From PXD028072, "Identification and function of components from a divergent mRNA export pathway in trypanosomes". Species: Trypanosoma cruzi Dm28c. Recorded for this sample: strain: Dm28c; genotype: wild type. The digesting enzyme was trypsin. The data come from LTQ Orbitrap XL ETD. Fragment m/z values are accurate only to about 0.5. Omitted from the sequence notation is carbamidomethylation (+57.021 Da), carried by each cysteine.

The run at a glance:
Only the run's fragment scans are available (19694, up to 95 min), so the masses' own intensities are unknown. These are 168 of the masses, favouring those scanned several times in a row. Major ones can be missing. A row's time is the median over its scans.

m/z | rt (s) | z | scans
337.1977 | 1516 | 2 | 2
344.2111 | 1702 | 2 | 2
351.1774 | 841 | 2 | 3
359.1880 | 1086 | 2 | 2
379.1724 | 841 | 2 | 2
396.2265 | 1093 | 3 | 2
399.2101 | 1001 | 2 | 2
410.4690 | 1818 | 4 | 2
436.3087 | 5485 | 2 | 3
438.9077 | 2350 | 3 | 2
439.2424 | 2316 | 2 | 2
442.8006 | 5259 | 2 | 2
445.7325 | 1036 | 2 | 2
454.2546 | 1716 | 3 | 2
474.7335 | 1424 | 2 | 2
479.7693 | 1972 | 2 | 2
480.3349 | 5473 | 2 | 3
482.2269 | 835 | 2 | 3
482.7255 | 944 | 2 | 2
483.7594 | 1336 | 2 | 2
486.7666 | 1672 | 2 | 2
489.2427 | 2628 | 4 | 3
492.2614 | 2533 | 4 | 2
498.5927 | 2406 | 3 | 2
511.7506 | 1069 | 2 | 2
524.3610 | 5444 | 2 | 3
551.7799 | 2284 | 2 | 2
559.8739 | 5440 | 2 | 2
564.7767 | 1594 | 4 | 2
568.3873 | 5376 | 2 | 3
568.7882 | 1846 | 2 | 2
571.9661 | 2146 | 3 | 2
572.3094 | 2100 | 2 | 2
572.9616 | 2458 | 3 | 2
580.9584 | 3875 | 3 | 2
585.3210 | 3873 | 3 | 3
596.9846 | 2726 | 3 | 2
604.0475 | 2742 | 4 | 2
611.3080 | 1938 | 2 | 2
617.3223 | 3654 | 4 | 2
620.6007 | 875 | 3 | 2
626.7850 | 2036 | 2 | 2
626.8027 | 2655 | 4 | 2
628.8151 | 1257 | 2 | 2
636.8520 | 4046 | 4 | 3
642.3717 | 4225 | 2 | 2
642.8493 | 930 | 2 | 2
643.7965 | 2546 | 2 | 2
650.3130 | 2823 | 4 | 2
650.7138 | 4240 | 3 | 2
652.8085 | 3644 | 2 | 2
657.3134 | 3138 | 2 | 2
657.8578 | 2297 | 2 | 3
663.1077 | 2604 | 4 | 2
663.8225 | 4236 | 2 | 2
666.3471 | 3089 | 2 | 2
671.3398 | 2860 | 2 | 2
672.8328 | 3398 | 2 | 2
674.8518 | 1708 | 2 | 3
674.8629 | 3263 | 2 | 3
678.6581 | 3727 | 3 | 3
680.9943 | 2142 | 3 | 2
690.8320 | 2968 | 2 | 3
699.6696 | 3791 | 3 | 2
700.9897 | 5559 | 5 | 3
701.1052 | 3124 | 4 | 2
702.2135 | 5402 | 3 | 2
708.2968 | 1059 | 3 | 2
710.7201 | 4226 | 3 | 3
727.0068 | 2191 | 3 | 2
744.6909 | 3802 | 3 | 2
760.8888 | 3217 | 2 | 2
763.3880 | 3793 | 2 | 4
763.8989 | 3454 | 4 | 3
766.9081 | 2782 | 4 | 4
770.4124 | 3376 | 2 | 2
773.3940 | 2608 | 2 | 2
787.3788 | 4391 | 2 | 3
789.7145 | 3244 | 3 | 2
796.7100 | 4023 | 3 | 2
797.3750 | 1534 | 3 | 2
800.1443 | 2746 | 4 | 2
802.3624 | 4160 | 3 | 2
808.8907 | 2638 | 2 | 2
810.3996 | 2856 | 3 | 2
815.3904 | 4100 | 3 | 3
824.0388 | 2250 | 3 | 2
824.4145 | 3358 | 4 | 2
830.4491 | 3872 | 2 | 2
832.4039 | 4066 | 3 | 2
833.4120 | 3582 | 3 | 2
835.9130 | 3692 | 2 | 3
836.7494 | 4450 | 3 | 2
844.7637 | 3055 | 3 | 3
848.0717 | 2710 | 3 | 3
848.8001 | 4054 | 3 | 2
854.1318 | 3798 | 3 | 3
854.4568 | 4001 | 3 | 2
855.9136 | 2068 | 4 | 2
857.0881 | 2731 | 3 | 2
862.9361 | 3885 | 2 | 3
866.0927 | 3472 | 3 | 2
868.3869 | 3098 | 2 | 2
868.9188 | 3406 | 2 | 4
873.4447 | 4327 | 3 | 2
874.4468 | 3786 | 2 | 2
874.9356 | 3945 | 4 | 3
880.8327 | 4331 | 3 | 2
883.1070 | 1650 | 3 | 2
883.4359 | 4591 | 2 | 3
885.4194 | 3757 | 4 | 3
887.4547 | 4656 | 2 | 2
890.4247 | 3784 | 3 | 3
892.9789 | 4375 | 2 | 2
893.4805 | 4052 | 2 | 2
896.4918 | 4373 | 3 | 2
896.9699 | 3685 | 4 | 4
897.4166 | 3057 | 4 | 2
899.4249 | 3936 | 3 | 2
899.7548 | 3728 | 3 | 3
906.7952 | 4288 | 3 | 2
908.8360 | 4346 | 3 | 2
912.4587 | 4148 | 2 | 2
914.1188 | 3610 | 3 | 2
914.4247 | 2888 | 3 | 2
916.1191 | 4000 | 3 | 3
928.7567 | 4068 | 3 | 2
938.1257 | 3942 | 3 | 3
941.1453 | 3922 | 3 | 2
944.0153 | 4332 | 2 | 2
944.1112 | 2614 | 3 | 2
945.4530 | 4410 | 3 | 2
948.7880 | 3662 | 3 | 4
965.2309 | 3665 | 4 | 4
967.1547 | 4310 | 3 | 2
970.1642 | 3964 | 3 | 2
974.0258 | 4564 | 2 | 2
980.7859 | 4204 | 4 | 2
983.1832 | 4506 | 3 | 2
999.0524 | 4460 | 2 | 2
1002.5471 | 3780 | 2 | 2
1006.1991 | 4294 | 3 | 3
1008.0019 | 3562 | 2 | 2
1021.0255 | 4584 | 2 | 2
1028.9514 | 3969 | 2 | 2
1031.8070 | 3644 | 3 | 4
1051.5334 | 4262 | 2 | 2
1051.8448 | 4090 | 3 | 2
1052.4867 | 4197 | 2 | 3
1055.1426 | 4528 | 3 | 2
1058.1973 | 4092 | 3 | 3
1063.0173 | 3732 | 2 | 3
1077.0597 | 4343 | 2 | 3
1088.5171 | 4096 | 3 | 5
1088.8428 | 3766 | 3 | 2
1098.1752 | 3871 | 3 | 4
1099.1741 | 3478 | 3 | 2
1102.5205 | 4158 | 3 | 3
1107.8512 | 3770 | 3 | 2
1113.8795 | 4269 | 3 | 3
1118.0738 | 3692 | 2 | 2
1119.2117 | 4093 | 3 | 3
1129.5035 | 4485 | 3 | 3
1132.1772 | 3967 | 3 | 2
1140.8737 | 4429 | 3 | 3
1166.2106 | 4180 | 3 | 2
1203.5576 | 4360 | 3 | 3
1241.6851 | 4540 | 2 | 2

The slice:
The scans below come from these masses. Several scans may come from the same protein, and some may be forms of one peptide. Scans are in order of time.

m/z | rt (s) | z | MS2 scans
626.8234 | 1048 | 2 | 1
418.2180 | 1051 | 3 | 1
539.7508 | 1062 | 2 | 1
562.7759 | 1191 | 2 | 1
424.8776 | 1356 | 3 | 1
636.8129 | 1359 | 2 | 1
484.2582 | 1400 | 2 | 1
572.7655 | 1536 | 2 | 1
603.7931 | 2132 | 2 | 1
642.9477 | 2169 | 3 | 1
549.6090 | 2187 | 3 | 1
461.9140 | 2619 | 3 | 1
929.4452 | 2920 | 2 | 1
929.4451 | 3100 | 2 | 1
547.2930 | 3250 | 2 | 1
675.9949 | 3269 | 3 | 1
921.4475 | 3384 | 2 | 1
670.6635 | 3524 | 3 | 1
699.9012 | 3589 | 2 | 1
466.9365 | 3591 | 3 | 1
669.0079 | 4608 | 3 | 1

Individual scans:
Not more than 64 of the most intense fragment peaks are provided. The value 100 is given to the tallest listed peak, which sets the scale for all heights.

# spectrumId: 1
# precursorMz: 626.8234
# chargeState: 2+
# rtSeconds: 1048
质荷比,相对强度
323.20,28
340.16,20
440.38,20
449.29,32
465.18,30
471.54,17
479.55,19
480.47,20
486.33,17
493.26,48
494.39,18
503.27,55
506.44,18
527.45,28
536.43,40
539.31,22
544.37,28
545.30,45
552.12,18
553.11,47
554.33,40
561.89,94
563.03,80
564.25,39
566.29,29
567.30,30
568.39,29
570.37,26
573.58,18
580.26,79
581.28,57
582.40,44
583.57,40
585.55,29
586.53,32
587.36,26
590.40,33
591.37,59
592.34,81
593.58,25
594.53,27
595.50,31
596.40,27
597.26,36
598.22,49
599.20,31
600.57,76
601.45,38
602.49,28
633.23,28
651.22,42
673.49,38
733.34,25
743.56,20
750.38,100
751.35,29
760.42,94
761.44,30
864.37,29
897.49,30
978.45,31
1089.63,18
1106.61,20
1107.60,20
Proposed sequence: (ac)-AQNHSAVNNKK [99%]
Protein: cystathionine beta-synthase (C4B63_30g162, A0A2V2VBP4)
Peak assignments: 503.27 is y4 | 673.49 is y6 | 760.42 is y7 | 897.49 is y8 | 449.29 is y8^2 | 506.44 is y9^2 | 570.37 is y10^2 | 493.26 is b4 | 580.26 is b5 | 651.22 is b6 | 750.38 is b7 | 864.37 is b8 | 978.45 is b9 | 1106.61 is b10 | 486.33 is y4-17 | 633.23 is b6-18 | 733.34 is b7-17 | 494.39 is b4 isotope | 751.35 is b7 isotope | 761.44 is y7 isotope

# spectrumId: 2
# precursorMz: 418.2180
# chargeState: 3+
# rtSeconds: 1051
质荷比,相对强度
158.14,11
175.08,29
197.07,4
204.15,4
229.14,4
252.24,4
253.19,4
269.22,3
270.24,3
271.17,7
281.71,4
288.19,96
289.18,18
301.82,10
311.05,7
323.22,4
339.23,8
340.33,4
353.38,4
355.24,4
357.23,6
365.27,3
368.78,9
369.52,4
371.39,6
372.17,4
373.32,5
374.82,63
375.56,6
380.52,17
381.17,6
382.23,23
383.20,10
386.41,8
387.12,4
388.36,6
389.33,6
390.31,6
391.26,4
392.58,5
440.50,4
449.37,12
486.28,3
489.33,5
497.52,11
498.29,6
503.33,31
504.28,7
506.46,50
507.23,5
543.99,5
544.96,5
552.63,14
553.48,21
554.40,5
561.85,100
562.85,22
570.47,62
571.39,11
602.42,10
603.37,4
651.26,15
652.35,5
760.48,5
Same neutral mass as scan 1, in a different charge state and at about the same time. Shared peaks include that scan's b6, y4, y7, y8^2, y9^2 and y10^2.
Proposed sequence: (ac)-AQNHSAVNNKK [99%]
Protein: cystathionine beta-synthase (C4B63_30g162, A0A2V2VBP4)
Peak assignments: 389.33 is y3 | 503.33 is y4 | 602.42 is y5 | 301.82 is y5^2 | 760.48 is y7 | 449.37 is y8^2 | 506.46 is y9^2 | 570.47 is y10^2 | 651.26 is b6 | 497.52 is y9-18^2 | 339.23 is b3-17 | 380.52 is y7^2 or y10^3 | 504.28 is y4 isotope | 603.37 is y5 isotope | 652.35 is b6 isotope

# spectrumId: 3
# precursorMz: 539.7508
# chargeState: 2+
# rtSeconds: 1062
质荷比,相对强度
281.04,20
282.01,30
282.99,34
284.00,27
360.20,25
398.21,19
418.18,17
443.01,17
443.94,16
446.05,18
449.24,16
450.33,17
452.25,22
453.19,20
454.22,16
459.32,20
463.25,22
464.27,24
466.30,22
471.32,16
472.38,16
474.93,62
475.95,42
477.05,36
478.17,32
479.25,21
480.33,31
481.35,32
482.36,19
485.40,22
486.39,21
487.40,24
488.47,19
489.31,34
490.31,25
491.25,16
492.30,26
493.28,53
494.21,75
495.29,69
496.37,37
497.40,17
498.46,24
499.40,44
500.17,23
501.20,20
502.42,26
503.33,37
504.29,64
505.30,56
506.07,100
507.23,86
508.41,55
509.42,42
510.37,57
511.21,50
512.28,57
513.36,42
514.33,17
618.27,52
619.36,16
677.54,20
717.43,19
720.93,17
Proposed sequence: CGGSVEEGKR [90%]
Protein: cystathionine beta-synthase (C4B63_30g162, A0A2V2VBP4)
Peak assignments: 360.20 is y3 | 489.31 is y4 | 618.27 is y5 | 717.43 is y6 | 619.36 is y5 isotope

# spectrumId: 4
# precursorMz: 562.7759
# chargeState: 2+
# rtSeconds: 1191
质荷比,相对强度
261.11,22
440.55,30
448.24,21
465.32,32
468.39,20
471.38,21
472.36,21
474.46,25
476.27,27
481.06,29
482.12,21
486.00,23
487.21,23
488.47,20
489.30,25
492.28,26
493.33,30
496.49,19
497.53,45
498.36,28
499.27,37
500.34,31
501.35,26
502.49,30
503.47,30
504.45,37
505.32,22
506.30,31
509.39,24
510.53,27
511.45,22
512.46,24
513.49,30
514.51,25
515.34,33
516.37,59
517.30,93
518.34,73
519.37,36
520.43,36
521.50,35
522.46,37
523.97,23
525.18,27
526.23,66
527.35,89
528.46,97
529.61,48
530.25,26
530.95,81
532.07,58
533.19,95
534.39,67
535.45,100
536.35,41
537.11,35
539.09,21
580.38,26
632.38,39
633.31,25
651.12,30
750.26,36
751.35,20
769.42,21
Relative to scan 2, the neutral mass is about 128.09 Da lighter. Shifted by that mass, divided by the ion's charge: scan 2's y3 to 261.11 (y2 here), y5 to 474.46 (y4 here), y7 to 632.38 (y6 here), y10^2 to 506.30 (y9^2 here).
Proposed sequence: (ac)-AQNHSAVNNK [99%]
Protein: cystathionine beta-synthase (C4B63_30g162, A0A2V2VBP4)
Peak assignments: 261.11 is y2 | 474.46 is y4 | 632.38 is y6 | 769.42 is y7 | 506.30 is y9^2 | 493.33 is b4 | 580.38 is b5 | 750.26 is b7 | 476.27 is b4-17 | 751.35 is b7 isotope

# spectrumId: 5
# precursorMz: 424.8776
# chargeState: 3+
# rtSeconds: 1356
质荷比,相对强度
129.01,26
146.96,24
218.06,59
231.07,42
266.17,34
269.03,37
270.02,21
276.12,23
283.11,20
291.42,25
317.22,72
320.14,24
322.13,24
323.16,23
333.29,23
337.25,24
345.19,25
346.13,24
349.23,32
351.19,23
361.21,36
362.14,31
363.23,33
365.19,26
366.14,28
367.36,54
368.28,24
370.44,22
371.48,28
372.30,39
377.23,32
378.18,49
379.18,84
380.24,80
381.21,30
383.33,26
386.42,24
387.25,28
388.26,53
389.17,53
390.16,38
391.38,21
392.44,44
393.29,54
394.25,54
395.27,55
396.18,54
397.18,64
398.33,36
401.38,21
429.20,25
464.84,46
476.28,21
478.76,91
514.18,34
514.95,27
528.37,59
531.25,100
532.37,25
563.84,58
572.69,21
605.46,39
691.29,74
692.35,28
Proposed sequence: KHGVCCDVVAK [99%]
Protein: cystathionine beta-synthase (C4B63_30g162, A0A2V2VBP4)
Peak assignments: 146.96 is y1 | 218.06 is y2 | 317.22 is y3 | 531.25 is y5 | 691.29 is y6 | 572.69 is y10^2 | 371.48 is b6^2 | 429.20 is b7^2 | 478.76 is b8^2 | 528.37 is b9^2 | 563.84 is b10^2 | 129.01 is y1-18 | 266.17 is b2 or y5^2 | 532.37 is y5 isotope | 692.35 is y6 isotope

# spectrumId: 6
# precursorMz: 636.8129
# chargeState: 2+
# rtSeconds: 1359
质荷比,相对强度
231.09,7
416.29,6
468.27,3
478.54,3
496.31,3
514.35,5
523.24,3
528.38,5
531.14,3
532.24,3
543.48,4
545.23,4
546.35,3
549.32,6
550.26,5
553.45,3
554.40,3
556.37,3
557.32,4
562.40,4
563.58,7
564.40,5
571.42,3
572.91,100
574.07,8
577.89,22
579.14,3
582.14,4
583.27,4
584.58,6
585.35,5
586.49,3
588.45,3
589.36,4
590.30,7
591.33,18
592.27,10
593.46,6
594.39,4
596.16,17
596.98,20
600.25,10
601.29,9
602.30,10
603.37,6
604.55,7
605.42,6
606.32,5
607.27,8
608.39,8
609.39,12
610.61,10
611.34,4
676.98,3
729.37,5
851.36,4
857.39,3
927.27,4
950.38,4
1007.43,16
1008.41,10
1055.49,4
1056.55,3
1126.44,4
Proposed sequence: KHGVCCDVVAK [99%]
Protein: cystathionine beta-synthase (C4B63_30g162, A0A2V2VBP4)
Peak assignments: 416.29 is y4 | 851.36 is y7 | 950.38 is y8 | 1007.43 is y9 | 572.91 is y10^2 | 582.14 is b5 | 857.39 is b7 | 1055.49 is b9 | 514.35 is y5-17 | 1008.41 is y9 isotope

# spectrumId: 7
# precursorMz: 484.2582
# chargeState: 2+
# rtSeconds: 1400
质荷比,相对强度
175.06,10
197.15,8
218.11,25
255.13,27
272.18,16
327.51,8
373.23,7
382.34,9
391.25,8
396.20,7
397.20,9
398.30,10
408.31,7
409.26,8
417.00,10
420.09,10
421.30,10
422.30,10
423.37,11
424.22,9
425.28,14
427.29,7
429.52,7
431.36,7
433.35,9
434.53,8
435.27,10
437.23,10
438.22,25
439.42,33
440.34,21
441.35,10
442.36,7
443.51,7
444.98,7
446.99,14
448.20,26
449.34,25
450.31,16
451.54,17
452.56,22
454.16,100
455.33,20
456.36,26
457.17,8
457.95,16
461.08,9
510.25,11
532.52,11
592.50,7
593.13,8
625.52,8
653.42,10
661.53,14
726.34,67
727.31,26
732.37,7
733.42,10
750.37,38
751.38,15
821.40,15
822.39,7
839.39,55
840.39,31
Proposed sequence: KLSEYEAK [98%]
Protein: cystathionine beta-synthase (C4B63_30g162, A0A2V2VBP4)
Peak assignments: 218.11 is y2 | 510.25 is y4 | 726.34 is y6 | 839.39 is y7 | 750.37 is b6 | 821.40 is b7 | 732.37 is b6-18 | 733.42 is b6-17 | 727.31 is y6 isotope | 751.38 is b6 isotope | 840.39 is y7 isotope

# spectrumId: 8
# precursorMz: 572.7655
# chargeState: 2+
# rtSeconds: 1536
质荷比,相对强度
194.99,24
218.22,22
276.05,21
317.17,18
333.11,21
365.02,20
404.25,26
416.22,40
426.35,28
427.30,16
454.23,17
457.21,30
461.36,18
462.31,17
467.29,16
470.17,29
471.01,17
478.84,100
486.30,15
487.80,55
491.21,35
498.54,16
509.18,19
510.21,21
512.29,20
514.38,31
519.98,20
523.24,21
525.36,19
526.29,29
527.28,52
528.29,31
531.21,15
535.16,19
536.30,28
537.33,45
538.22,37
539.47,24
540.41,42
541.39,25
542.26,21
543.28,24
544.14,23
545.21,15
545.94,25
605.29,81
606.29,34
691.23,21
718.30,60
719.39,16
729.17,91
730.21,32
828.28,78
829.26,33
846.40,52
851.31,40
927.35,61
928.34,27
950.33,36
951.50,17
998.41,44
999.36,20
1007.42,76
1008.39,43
Relative to scan 5, this peptide measures about 128.09 Da lighter. Shared peaks include scan 5's y2, y3, y5 and y6.
Proposed sequence: HGVCCDVVAK [99%]
Protein: cystathionine beta-synthase (C4B63_30g162, A0A2V2VBP4)
Peak assignments: 218.22 is y2 | 317.17 is y3 | 416.22 is y4 | 531.21 is y5 | 691.23 is y6 | 851.31 is y7 | 426.35 is y7^2 | 950.33 is y8 | 1007.42 is y9 | 194.99 is b2 | 454.23 is b4 | 729.17 is b6 | 828.28 is b7 | 927.35 is b8 | 998.41 is b9 | 276.05 is b3-18 | 730.21 is b6 isotope | 829.26 is b7 isotope | 928.34 is b8 isotope | 951.50 is y8 isotope | 999.36 is b9 isotope | 1008.39 is y9 isotope

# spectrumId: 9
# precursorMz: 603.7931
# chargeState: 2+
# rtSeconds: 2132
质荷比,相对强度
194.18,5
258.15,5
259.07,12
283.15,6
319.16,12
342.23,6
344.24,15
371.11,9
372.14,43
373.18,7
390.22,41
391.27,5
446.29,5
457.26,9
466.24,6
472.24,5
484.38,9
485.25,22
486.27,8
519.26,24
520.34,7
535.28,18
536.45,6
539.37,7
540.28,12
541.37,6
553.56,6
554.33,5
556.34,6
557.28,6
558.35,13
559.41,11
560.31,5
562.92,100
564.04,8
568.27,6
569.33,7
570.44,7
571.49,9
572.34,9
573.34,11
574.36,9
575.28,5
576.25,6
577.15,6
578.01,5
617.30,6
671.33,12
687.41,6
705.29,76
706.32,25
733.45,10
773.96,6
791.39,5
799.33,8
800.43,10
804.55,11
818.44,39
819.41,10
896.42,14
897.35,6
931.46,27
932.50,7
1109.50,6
Proposed sequence: QM(ox)ILDAEASGR [99%]
Protein: cystathionine beta-synthase (C4B63_30g162, A0A2V2VBP4)
Peak assignments: 319.16 is y3 | 390.22 is y4 | 519.26 is y5 | 705.29 is y7 | 818.44 is y8 | 931.46 is y9 | 466.24 is y9^2 | 617.30 is b5 | 572.34 is y6-18 | 573.34 is y6-17 | 687.41 is y7-18 | 344.24 is y7-18^2 | 457.26 is y9-18^2 | 258.15 is b2-18 | 259.07 is b2-17 | 371.11 is b3-18 | 372.14 is b3-17 | 484.38 is b4-18 | 485.25 is b4-17 | 671.33 is b6-17 | 799.33 is b7-18 | 800.43 is y8-18 or b7-17 | 391.27 is y4 isotope | 486.27 is b4-17 isotope | 520.34 is y5 isotope | 706.32 is y7 isotope | 819.41 is y8 isotope | 932.50 is y9 isotope

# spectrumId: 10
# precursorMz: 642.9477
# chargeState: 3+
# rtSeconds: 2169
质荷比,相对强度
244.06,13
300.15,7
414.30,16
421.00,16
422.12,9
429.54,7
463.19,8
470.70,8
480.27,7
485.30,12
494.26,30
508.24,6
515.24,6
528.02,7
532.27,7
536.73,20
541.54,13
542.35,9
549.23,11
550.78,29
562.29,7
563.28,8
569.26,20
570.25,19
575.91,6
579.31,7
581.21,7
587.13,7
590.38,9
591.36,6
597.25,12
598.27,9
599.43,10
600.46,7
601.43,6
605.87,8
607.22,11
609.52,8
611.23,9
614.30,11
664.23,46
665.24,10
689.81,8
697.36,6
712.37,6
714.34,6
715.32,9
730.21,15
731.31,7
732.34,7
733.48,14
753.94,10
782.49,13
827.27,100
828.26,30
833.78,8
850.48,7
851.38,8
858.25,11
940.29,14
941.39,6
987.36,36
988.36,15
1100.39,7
Proposed sequence: AHYEGTAQEIYDQCGGK [99%]
Protein: cystathionine beta-synthase (C4B63_30g162, A0A2V2VBP4)
Peak assignments: 549.23 is y5 | 664.23 is y6 | 827.27 is y7 | 414.30 is y7^2 | 940.29 is y8 | 470.70 is y8^2 | 599.43 is y10^2 | 730.21 is b7 | 858.25 is b8 | 429.54 is b8^2 | 987.36 is b9 | 494.26 is b9^2 | 1100.39 is b10 | 550.78 is b10^2 | 689.81 is b12^2 | 753.94 is b13^2 | 833.78 is b14^2 | 244.06 is y3-17 | 590.38 is y10-18^2 | 485.30 is b9-18^2 | 665.24 is y6 isotope | 731.31 is b7 isotope | 828.26 is y7 isotope | 941.39 is y8 isotope | 988.36 is b9 isotope

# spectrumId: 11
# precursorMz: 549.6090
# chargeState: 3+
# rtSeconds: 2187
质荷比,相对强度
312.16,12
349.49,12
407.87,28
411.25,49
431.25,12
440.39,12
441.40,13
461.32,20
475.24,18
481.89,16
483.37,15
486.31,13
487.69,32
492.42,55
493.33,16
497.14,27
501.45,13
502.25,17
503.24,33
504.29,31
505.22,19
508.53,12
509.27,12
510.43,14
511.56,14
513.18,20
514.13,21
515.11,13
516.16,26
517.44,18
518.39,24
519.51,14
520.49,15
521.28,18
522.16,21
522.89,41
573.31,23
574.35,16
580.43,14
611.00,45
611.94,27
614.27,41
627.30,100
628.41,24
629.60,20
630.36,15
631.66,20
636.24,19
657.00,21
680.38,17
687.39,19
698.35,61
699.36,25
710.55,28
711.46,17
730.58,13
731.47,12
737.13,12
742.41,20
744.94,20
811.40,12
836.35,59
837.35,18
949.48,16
Proposed sequence: SADKESFALASEVHR [99%]
Protein: cystathionine beta-synthase (C4B63_30g162, A0A2V2VBP4)
Peak assignments: 312.16 is y2 | 411.25 is y3 | 627.30 is y5 | 698.35 is y6 | 811.40 is y7 | 687.39 is y12^2 | 744.94 is y13^2 | 836.35 is b8 | 949.48 is b9 | 475.24 is b9^2 | 737.13 is b14^2 | 680.38 is y6-18 | 513.18 is b5-18 | 628.41 is y5 isotope | 699.36 is y6 isotope | 837.35 is b8 isotope

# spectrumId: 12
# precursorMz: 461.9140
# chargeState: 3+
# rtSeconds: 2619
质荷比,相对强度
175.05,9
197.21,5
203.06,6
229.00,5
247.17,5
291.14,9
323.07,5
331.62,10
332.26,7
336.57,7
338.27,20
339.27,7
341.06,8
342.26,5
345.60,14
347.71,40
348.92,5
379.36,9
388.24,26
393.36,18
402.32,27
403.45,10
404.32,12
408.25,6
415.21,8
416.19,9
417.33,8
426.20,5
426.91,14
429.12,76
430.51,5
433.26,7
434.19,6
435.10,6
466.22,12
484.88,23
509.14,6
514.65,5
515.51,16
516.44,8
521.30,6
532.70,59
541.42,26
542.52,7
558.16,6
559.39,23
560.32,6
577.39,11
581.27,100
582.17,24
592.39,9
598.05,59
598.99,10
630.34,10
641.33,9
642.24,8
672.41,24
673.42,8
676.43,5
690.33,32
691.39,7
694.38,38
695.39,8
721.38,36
Proposed sequence: EKGYVLLDQYR [99%]
Protein: cystathionine beta-synthase (C4B63_30g162, A0A2V2VBP4)
Peak assignments: 175.05 is y1 | 338.27 is y2 | 466.22 is y3 | 581.27 is y4 | 694.38 is y5 | 347.71 is y5^2 | 404.32 is y6^2 | 577.39 is b5 | 690.33 is b6 | 345.60 is b6^2 | 402.32 is b7^2 | 393.36 is b7-18^2 | 582.17 is y4 isotope | 691.39 is b6 isotope | 695.39 is y5 isotope

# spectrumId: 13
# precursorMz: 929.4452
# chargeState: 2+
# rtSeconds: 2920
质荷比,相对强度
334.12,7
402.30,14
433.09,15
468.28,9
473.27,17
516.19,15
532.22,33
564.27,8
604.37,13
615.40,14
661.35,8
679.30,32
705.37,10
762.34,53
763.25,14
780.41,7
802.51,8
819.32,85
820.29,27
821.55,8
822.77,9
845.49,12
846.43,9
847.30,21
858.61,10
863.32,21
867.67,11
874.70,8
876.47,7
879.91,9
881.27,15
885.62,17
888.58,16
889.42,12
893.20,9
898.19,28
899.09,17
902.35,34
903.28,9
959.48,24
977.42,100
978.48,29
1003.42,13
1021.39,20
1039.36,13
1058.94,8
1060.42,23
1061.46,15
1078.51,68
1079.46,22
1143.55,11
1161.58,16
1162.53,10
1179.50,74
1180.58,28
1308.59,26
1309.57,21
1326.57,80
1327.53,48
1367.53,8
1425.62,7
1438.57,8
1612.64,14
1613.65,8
Proposed sequence: VDM(ox)AVFTTGTGGTMAGVAR [99%]
Protein: cystathionine beta-synthase (C4B63_30g162, A0A2V2VBP4)
Peak assignments: 402.30 is y4 | 473.27 is y5 | 604.37 is y6 | 705.37 is y7 | 762.34 is y8 | 819.32 is y9 | 977.42 is y11 | 1078.51 is y12 | 1179.50 is y13 | 1326.57 is y14 | 1425.62 is y15 | 879.91 is y18^2 | 433.09 is b4 | 532.22 is b5 | 679.30 is b6 | 780.41 is b7 | 881.27 is b8 | 1039.36 is b10 | 1612.64 is b17 | 802.51 is y9-17 | 1308.59 is y14-18 | 661.35 is b6-18 | 863.32 is b8-18 | 1021.39 is b10-18 | 1367.53 is b14-18 | 1438.57 is b15-18 | 334.12 is a3 | 763.25 is y8 isotope | 820.29 is y9 isotope | 978.48 is y11 isotope | 1079.46 is y12 isotope | 1180.58 is y13 isotope | 1327.53 is y14 isotope | 1613.65 is b17 isotope

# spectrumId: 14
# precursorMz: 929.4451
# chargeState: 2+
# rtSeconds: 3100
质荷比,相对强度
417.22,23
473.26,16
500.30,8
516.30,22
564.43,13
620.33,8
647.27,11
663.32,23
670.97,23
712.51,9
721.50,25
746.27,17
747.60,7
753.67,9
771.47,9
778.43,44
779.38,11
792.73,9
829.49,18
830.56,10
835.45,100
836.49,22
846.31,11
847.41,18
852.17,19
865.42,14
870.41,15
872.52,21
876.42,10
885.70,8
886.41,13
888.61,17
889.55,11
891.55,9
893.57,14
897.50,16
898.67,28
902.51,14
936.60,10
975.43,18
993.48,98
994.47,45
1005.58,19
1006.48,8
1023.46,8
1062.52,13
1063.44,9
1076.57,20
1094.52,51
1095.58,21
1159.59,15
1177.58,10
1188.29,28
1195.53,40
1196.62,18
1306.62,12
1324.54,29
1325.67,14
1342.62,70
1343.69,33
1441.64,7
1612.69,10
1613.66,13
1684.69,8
Proposed sequence: VDMAVFTTGTGGTM(ox)AGVAR [99%]
Protein: cystathionine beta-synthase (C4B63_30g162, A0A2V2VBP4)
Peak assignments: 473.26 is y5 | 620.33 is y6 | 778.43 is y8 | 835.45 is y9 | 936.60 is y10 | 993.48 is y11 | 1094.52 is y12 | 1195.53 is y13 | 1342.62 is y14 | 1441.64 is y15 | 417.22 is b4 | 516.30 is b5 | 663.32 is b6 | 865.42 is b8 | 1023.46 is b10 | 1612.69 is b17 | 1076.57 is y12-18 | 1177.58 is y13-18 | 847.41 is b8-18 | 1005.58 is b10-18 | 1062.52 is b11-18 | 721.50 is y7 or y15^2 | 779.38 is y8 isotope | 836.49 is y9 isotope | 994.47 is y11 isotope | 1063.44 is b11-18 isotope | 1095.58 is y12 isotope | 1196.62 is y13 isotope | 1343.69 is y14 isotope

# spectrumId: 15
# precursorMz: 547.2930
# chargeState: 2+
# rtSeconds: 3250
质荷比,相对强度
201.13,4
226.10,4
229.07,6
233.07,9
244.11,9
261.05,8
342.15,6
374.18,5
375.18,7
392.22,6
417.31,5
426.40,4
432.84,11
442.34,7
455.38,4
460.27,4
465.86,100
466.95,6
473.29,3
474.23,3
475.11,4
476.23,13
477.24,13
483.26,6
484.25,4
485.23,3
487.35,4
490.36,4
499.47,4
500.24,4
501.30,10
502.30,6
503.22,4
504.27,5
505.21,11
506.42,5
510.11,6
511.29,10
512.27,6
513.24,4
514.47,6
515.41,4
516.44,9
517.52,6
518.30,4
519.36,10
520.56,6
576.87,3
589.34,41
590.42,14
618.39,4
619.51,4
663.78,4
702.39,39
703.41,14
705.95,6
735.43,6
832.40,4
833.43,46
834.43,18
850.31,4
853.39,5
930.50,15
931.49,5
Proposed sequence: YPMIITMPK [99%]
Protein: cystathionine beta-synthase (C4B63_30g162, A0A2V2VBP4)
Peak assignments: 244.11 is y2 | 375.18 is y3 | 476.23 is y4 | 589.34 is y5 | 702.39 is y6 | 833.43 is y7 | 930.50 is y8 | 465.86 is y8^2 | 261.05 is b2 | 392.22 is b3 | 505.21 is b4 | 618.39 is b5 | 850.31 is b7 | 226.10 is y2-18 | 374.18 is b3-18 | 832.40 is b7-18 | 233.07 is a2 | 477.24 is a4 | 590.42 is y5 isotope | 703.41 is y6 isotope | 834.43 is y7 isotope | 931.49 is y8 isotope

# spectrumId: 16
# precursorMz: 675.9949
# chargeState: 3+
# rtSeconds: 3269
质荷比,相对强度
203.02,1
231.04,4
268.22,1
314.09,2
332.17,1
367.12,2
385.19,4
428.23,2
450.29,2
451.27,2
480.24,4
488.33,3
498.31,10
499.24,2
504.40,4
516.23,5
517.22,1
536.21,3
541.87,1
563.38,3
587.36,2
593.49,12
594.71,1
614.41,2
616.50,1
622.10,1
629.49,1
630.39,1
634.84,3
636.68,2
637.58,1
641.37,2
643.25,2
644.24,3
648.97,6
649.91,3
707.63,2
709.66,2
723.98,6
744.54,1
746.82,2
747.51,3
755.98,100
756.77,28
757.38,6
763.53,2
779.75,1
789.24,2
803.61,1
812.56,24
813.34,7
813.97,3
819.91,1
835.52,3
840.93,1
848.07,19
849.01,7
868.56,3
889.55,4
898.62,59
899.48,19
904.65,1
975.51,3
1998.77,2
Proposed sequence: TETALPWDHPDSLIGM(ox)AR [99%]
Protein: cystathionine beta-synthase (C4B63_30g162, A0A2V2VBP4)
Peak assignments: 563.38 is y5 | 975.51 is y9 | 707.63 is y12^2 | 755.98 is y13^2 | 504.40 is y13^3 | 812.56 is y14^2 | 848.07 is y15^2 | 898.62 is y16^2 | 231.04 is b2 | 516.23 is b5 | 789.24 is b14^2 | 889.55 is y16-18^2 | 593.49 is y16-18^3 | 385.19 is b4-18 | 498.31 is b5-18 | 499.24 is b5-18 isotope | 517.22 is b5 isotope

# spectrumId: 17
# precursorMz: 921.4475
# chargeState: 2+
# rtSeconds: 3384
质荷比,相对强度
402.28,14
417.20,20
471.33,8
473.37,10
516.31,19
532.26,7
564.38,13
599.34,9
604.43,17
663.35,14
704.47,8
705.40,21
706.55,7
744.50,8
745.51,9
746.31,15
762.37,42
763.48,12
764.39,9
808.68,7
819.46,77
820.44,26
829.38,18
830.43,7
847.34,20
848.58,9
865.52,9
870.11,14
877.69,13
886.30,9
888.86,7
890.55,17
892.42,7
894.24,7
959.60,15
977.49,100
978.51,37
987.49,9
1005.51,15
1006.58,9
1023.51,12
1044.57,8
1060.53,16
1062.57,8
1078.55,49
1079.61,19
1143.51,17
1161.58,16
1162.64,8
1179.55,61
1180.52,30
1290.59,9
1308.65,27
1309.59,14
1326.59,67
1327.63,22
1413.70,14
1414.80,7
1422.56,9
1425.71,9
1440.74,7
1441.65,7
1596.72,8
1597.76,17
Relative to scan 14, this peptide measures about 16.00 Da lighter. Shared peaks include that scan's b4, b5, b6, b8, b10 and y5. Shifted by that mass: scan 14's b17 to 1596.72, y6 to 604.43, y8 to 762.37, y9 to 819.46, y11 to 977.49.
Proposed sequence: VDMAVFTTGTGGTMAGVAR [99%]
Protein: cystathionine beta-synthase (C4B63_30g162, A0A2V2VBP4)
Peak assignments: 402.28 is y4 | 473.37 is y5 | 604.43 is y6 | 705.40 is y7 | 762.37 is y8 | 819.46 is y9 | 977.49 is y11 | 1078.55 is y12 | 1179.55 is y13 | 1326.59 is y14 | 1425.71 is y15 | 417.20 is b4 | 516.31 is b5 | 663.35 is b6 | 764.39 is b7 | 865.52 is b8 | 1023.51 is b10 | 1440.74 is b15 | 1596.72 is b17 | 1060.53 is y12-18 | 1161.58 is y13-18 | 1308.65 is y14-18 | 704.47 is y15-18^2 | 746.31 is b7-18 | 847.34 is b8-18 | 1005.51 is b10-18 | 1062.57 is b11-18 | 706.55 is y7 isotope | 763.48 is y8 isotope | 820.44 is y9 isotope | 978.51 is y11 isotope | 1006.58 is b10-18 isotope | 1079.61 is y12 isotope | 1180.52 is y13 isotope | 1309.59 is y14-18 isotope | 1327.63 is y14 isotope | 1441.65 is b15 isotope

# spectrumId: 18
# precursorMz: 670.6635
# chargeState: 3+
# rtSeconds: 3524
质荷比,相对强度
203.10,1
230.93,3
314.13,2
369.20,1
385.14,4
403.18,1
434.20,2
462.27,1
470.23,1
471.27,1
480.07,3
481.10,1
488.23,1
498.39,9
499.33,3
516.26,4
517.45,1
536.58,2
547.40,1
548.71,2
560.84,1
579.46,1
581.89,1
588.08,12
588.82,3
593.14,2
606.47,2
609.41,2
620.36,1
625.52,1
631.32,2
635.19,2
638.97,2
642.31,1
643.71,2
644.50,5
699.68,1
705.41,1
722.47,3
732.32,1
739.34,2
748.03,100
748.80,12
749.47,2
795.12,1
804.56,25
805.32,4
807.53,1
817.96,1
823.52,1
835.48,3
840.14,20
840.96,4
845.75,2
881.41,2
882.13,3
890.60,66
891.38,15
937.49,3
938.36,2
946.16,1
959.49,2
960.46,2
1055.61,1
Against scan 16, the neutral mass is about 15.99 Da lighter. Shared peaks include scan 16's b2 and b5. Shifted by that mass, divided by the ion's charge: scan 16's y9 to 959.49, y13^2 to 748.03, y14^2 to 804.56, y15^2 to 840.14, y16^2 to 890.60.
Proposed sequence: TETALPWDHPDSLIGMAR [99%]
Protein: cystathionine beta-synthase (C4B63_30g162, A0A2V2VBP4)
Peak assignments: 434.20 is y4 | 959.49 is y9 | 748.03 is y13^2 | 804.56 is y14^2 | 840.14 is y15^2 | 890.60 is y16^2 | 230.93 is b2 | 516.26 is b5 | 588.08 is y16-18^3 | 314.13 is b3-18 | 385.14 is b4-18 | 498.39 is b5-18 | 499.33 is b5-18 isotope | 517.45 is b5 isotope | 960.46 is y9 isotope

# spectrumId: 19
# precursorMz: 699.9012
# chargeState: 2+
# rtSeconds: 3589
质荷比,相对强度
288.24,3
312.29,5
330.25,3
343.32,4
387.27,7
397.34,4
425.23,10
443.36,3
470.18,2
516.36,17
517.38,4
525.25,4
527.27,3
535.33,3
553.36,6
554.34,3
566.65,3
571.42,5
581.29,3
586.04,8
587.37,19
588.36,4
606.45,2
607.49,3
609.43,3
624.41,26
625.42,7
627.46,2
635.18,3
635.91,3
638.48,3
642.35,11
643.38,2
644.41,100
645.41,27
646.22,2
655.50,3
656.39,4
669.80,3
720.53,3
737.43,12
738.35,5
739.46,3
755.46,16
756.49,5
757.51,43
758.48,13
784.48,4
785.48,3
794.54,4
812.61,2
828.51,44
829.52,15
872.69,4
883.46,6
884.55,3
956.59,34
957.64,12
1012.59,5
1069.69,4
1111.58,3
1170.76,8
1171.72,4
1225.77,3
Proposed sequence: EVTLQALGAEVIR [99%]
Protein: cystathionine beta-synthase (C4B63_30g162, A0A2V2VBP4)
Peak assignments: 288.24 is y2 | 387.27 is y3 | 516.36 is y4 | 587.37 is y5 | 644.41 is y6 | 757.51 is y7 | 828.51 is y8 | 956.59 is y9 | 1069.69 is y10 | 535.33 is y10^2 | 1170.76 is y11 | 330.25 is b3 | 443.36 is b4 | 571.42 is b5 | 642.35 is b6 | 755.46 is b7 | 812.61 is b8 | 883.46 is b9 | 1012.59 is b10 | 1111.58 is b11 | 627.46 is y6-17 | 312.29 is b3-18 | 425.23 is b4-18 | 553.36 is b5-18 | 624.41 is b6-18 | 737.43 is b7-18 | 794.54 is b8-18 | 784.48 is a8 | 517.38 is y4 isotope | 588.36 is y5 isotope | 643.38 is b6 isotope | 645.41 is y6 isotope | 756.49 is b7 isotope | 758.48 is y7 isotope | 829.52 is y8 isotope | 884.55 is b9 isotope | 957.64 is y9 isotope | 1171.72 is y11 isotope

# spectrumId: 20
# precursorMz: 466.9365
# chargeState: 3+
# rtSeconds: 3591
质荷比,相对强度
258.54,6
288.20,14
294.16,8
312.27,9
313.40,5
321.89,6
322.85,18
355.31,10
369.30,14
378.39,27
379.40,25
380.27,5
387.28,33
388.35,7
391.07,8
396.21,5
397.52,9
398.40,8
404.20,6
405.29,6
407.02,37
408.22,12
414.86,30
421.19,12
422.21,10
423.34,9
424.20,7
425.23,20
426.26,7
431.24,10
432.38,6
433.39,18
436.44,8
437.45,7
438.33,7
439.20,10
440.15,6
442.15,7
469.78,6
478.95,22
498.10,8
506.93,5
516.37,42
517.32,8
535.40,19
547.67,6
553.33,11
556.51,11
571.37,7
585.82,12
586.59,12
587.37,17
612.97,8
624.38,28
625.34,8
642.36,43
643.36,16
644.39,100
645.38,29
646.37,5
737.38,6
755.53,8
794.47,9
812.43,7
The same neutral mass as scan 19, at another charge and at about the same time. The peaks in common include that scan's b7, b8, y2, y3, y4, y5, y6 and y10^2.
Proposed sequence: EVTLQALGAEVIR [99%]
Protein: cystathionine beta-synthase (C4B63_30g162, A0A2V2VBP4)
Peak assignments: 288.20 is y2 | 387.28 is y3 | 516.37 is y4 | 587.37 is y5 | 294.16 is y5^2 | 644.39 is y6 | 322.85 is y6^2 | 414.86 is y8^2 | 478.95 is y9^2 | 535.40 is y10^2 | 585.82 is y11^2 | 571.37 is b5 | 642.36 is b6 | 321.89 is b6^2 | 755.53 is b7 | 378.39 is b7^2 | 812.43 is b8 | 407.02 is b8^2 | 506.93 is b10^2 | 556.51 is b11^2 | 612.97 is b12^2 | 425.23 is b4-18 | 553.33 is b5-18 | 624.38 is b6-18 | 794.47 is b8-18 | 433.39 is b9-18^2 | 369.30 is y3-18 or b7-18^2 | 388.35 is y3 isotope | 426.26 is b4-18 isotope | 517.32 is y4 isotope | 625.34 is b6-18 isotope | 643.36 is b6 isotope | 645.38 is y6 isotope

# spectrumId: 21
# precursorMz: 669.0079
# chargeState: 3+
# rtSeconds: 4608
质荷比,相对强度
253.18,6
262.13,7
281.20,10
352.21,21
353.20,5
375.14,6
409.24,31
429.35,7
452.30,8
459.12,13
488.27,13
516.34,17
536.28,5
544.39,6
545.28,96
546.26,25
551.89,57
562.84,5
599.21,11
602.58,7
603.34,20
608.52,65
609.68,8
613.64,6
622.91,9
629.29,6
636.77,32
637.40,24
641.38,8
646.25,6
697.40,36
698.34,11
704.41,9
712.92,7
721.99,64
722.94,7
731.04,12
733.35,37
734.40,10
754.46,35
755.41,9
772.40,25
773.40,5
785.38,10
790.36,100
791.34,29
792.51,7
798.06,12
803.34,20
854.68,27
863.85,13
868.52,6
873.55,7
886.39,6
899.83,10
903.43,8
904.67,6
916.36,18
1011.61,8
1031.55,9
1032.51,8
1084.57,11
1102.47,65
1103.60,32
Proposed sequence: TCILDTVLDAIGSTPCIR [99%]
Protein: cystathionine beta-synthase (C4B63_30g162, A0A2V2VBP4)
Peak assignments: 545.28 is y4 | 646.25 is y5 | 733.35 is y6 | 790.36 is y7 | 903.43 is y8 | 452.30 is y8^2 | 262.13 is b2 | 375.14 is b3 | 488.27 is b4 | 603.34 is b5 | 704.41 is b6 | 803.34 is b7 | 916.36 is b8 | 1031.55 is b9 | 516.34 is b9^2 | 1102.47 is b10 | 551.89 is b10^2 | 608.52 is b11^2 | 636.77 is b12^2 | 731.04 is b14^2 | 629.29 is y5-17 | 772.40 is y7-18 | 886.39 is y8-17 | 536.28 is y10-18^2 | 785.38 is b7-18 | 599.21 is b11-18^2 | 721.99 is b14-18^2 | 546.26 is y4 isotope | 734.40 is y6 isotope | 791.34 is y7 isotope | 1103.60 is b10 isotope

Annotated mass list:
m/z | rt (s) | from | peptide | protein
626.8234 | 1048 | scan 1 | (ac)-AQNHSAVNNKK | cystathionine beta-synthase (A0A2V2VBP4)
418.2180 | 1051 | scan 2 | (ac)-AQNHSAVNNKK | cystathionine beta-synthase (A0A2V2VBP4)
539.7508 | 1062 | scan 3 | CGGSVEEGKR | cystathionine beta-synthase (A0A2V2VBP4)
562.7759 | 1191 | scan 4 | (ac)-AQNHSAVNNK | cystathionine beta-synthase (A0A2V2VBP4)
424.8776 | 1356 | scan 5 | KHGVCCDVVAK | cystathionine beta-synthase (A0A2V2VBP4)
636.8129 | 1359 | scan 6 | KHGVCCDVVAK | cystathionine beta-synthase (A0A2V2VBP4)
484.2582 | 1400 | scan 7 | KLSEYEAK | cystathionine beta-synthase (A0A2V2VBP4)
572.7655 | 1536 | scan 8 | HGVCCDVVAK | cystathionine beta-synthase (A0A2V2VBP4)
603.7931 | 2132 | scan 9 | QM(ox)ILDAEASGR | cystathionine beta-synthase (A0A2V2VBP4)
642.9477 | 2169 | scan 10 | AHYEGTAQEIYDQCGGK | cystathionine beta-synthase (A0A2V2VBP4)
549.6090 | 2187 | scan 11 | SADKESFALASEVHR | cystathionine beta-synthase (A0A2V2VBP4)
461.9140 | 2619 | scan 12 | EKGYVLLDQYR | cystathionine beta-synthase (A0A2V2VBP4)
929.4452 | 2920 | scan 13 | VDM(ox)AVFTTGTGGTMAGVAR | cystathionine beta-synthase (A0A2V2VBP4)
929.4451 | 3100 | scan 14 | VDMAVFTTGTGGTM(ox)AGVAR | cystathionine beta-synthase (A0A2V2VBP4)
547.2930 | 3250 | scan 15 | YPMIITMPK | cystathionine beta-synthase (A0A2V2VBP4)
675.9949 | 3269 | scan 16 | TETALPWDHPDSLIGM(ox)AR | cystathionine beta-synthase (A0A2V2VBP4)
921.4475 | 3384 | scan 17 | VDMAVFTTGTGGTMAGVAR | cystathionine beta-synthase (A0A2V2VBP4)
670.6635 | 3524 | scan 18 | TETALPWDHPDSLIGMAR | cystathionine beta-synthase (A0A2V2VBP4)
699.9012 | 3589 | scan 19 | EVTLQALGAEVIR | cystathionine beta-synthase (A0A2V2VBP4)
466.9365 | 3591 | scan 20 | EVTLQALGAEVIR | cystathionine beta-synthase (A0A2V2VBP4)
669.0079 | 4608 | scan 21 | TCILDTVLDAIGSTPCIR | cystathionine beta-synthase (A0A2V2VBP4)

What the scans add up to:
- Scans 1, 2, 3, 4, 5, 6, 7, 8, 9, 10, 11, 12, 13, 14, 15, 16, 17, 18, 19, 20 and 21: 15 peptides of cystathionine beta-synthase (C4B63_30g162, A0A2V2VBP4). These scans cover residues 45-55, 62-79, 86-96, 113-123, 151-159, 166-196, 201-211, 218-253, 311-325 and 404-421 of its 427 residues.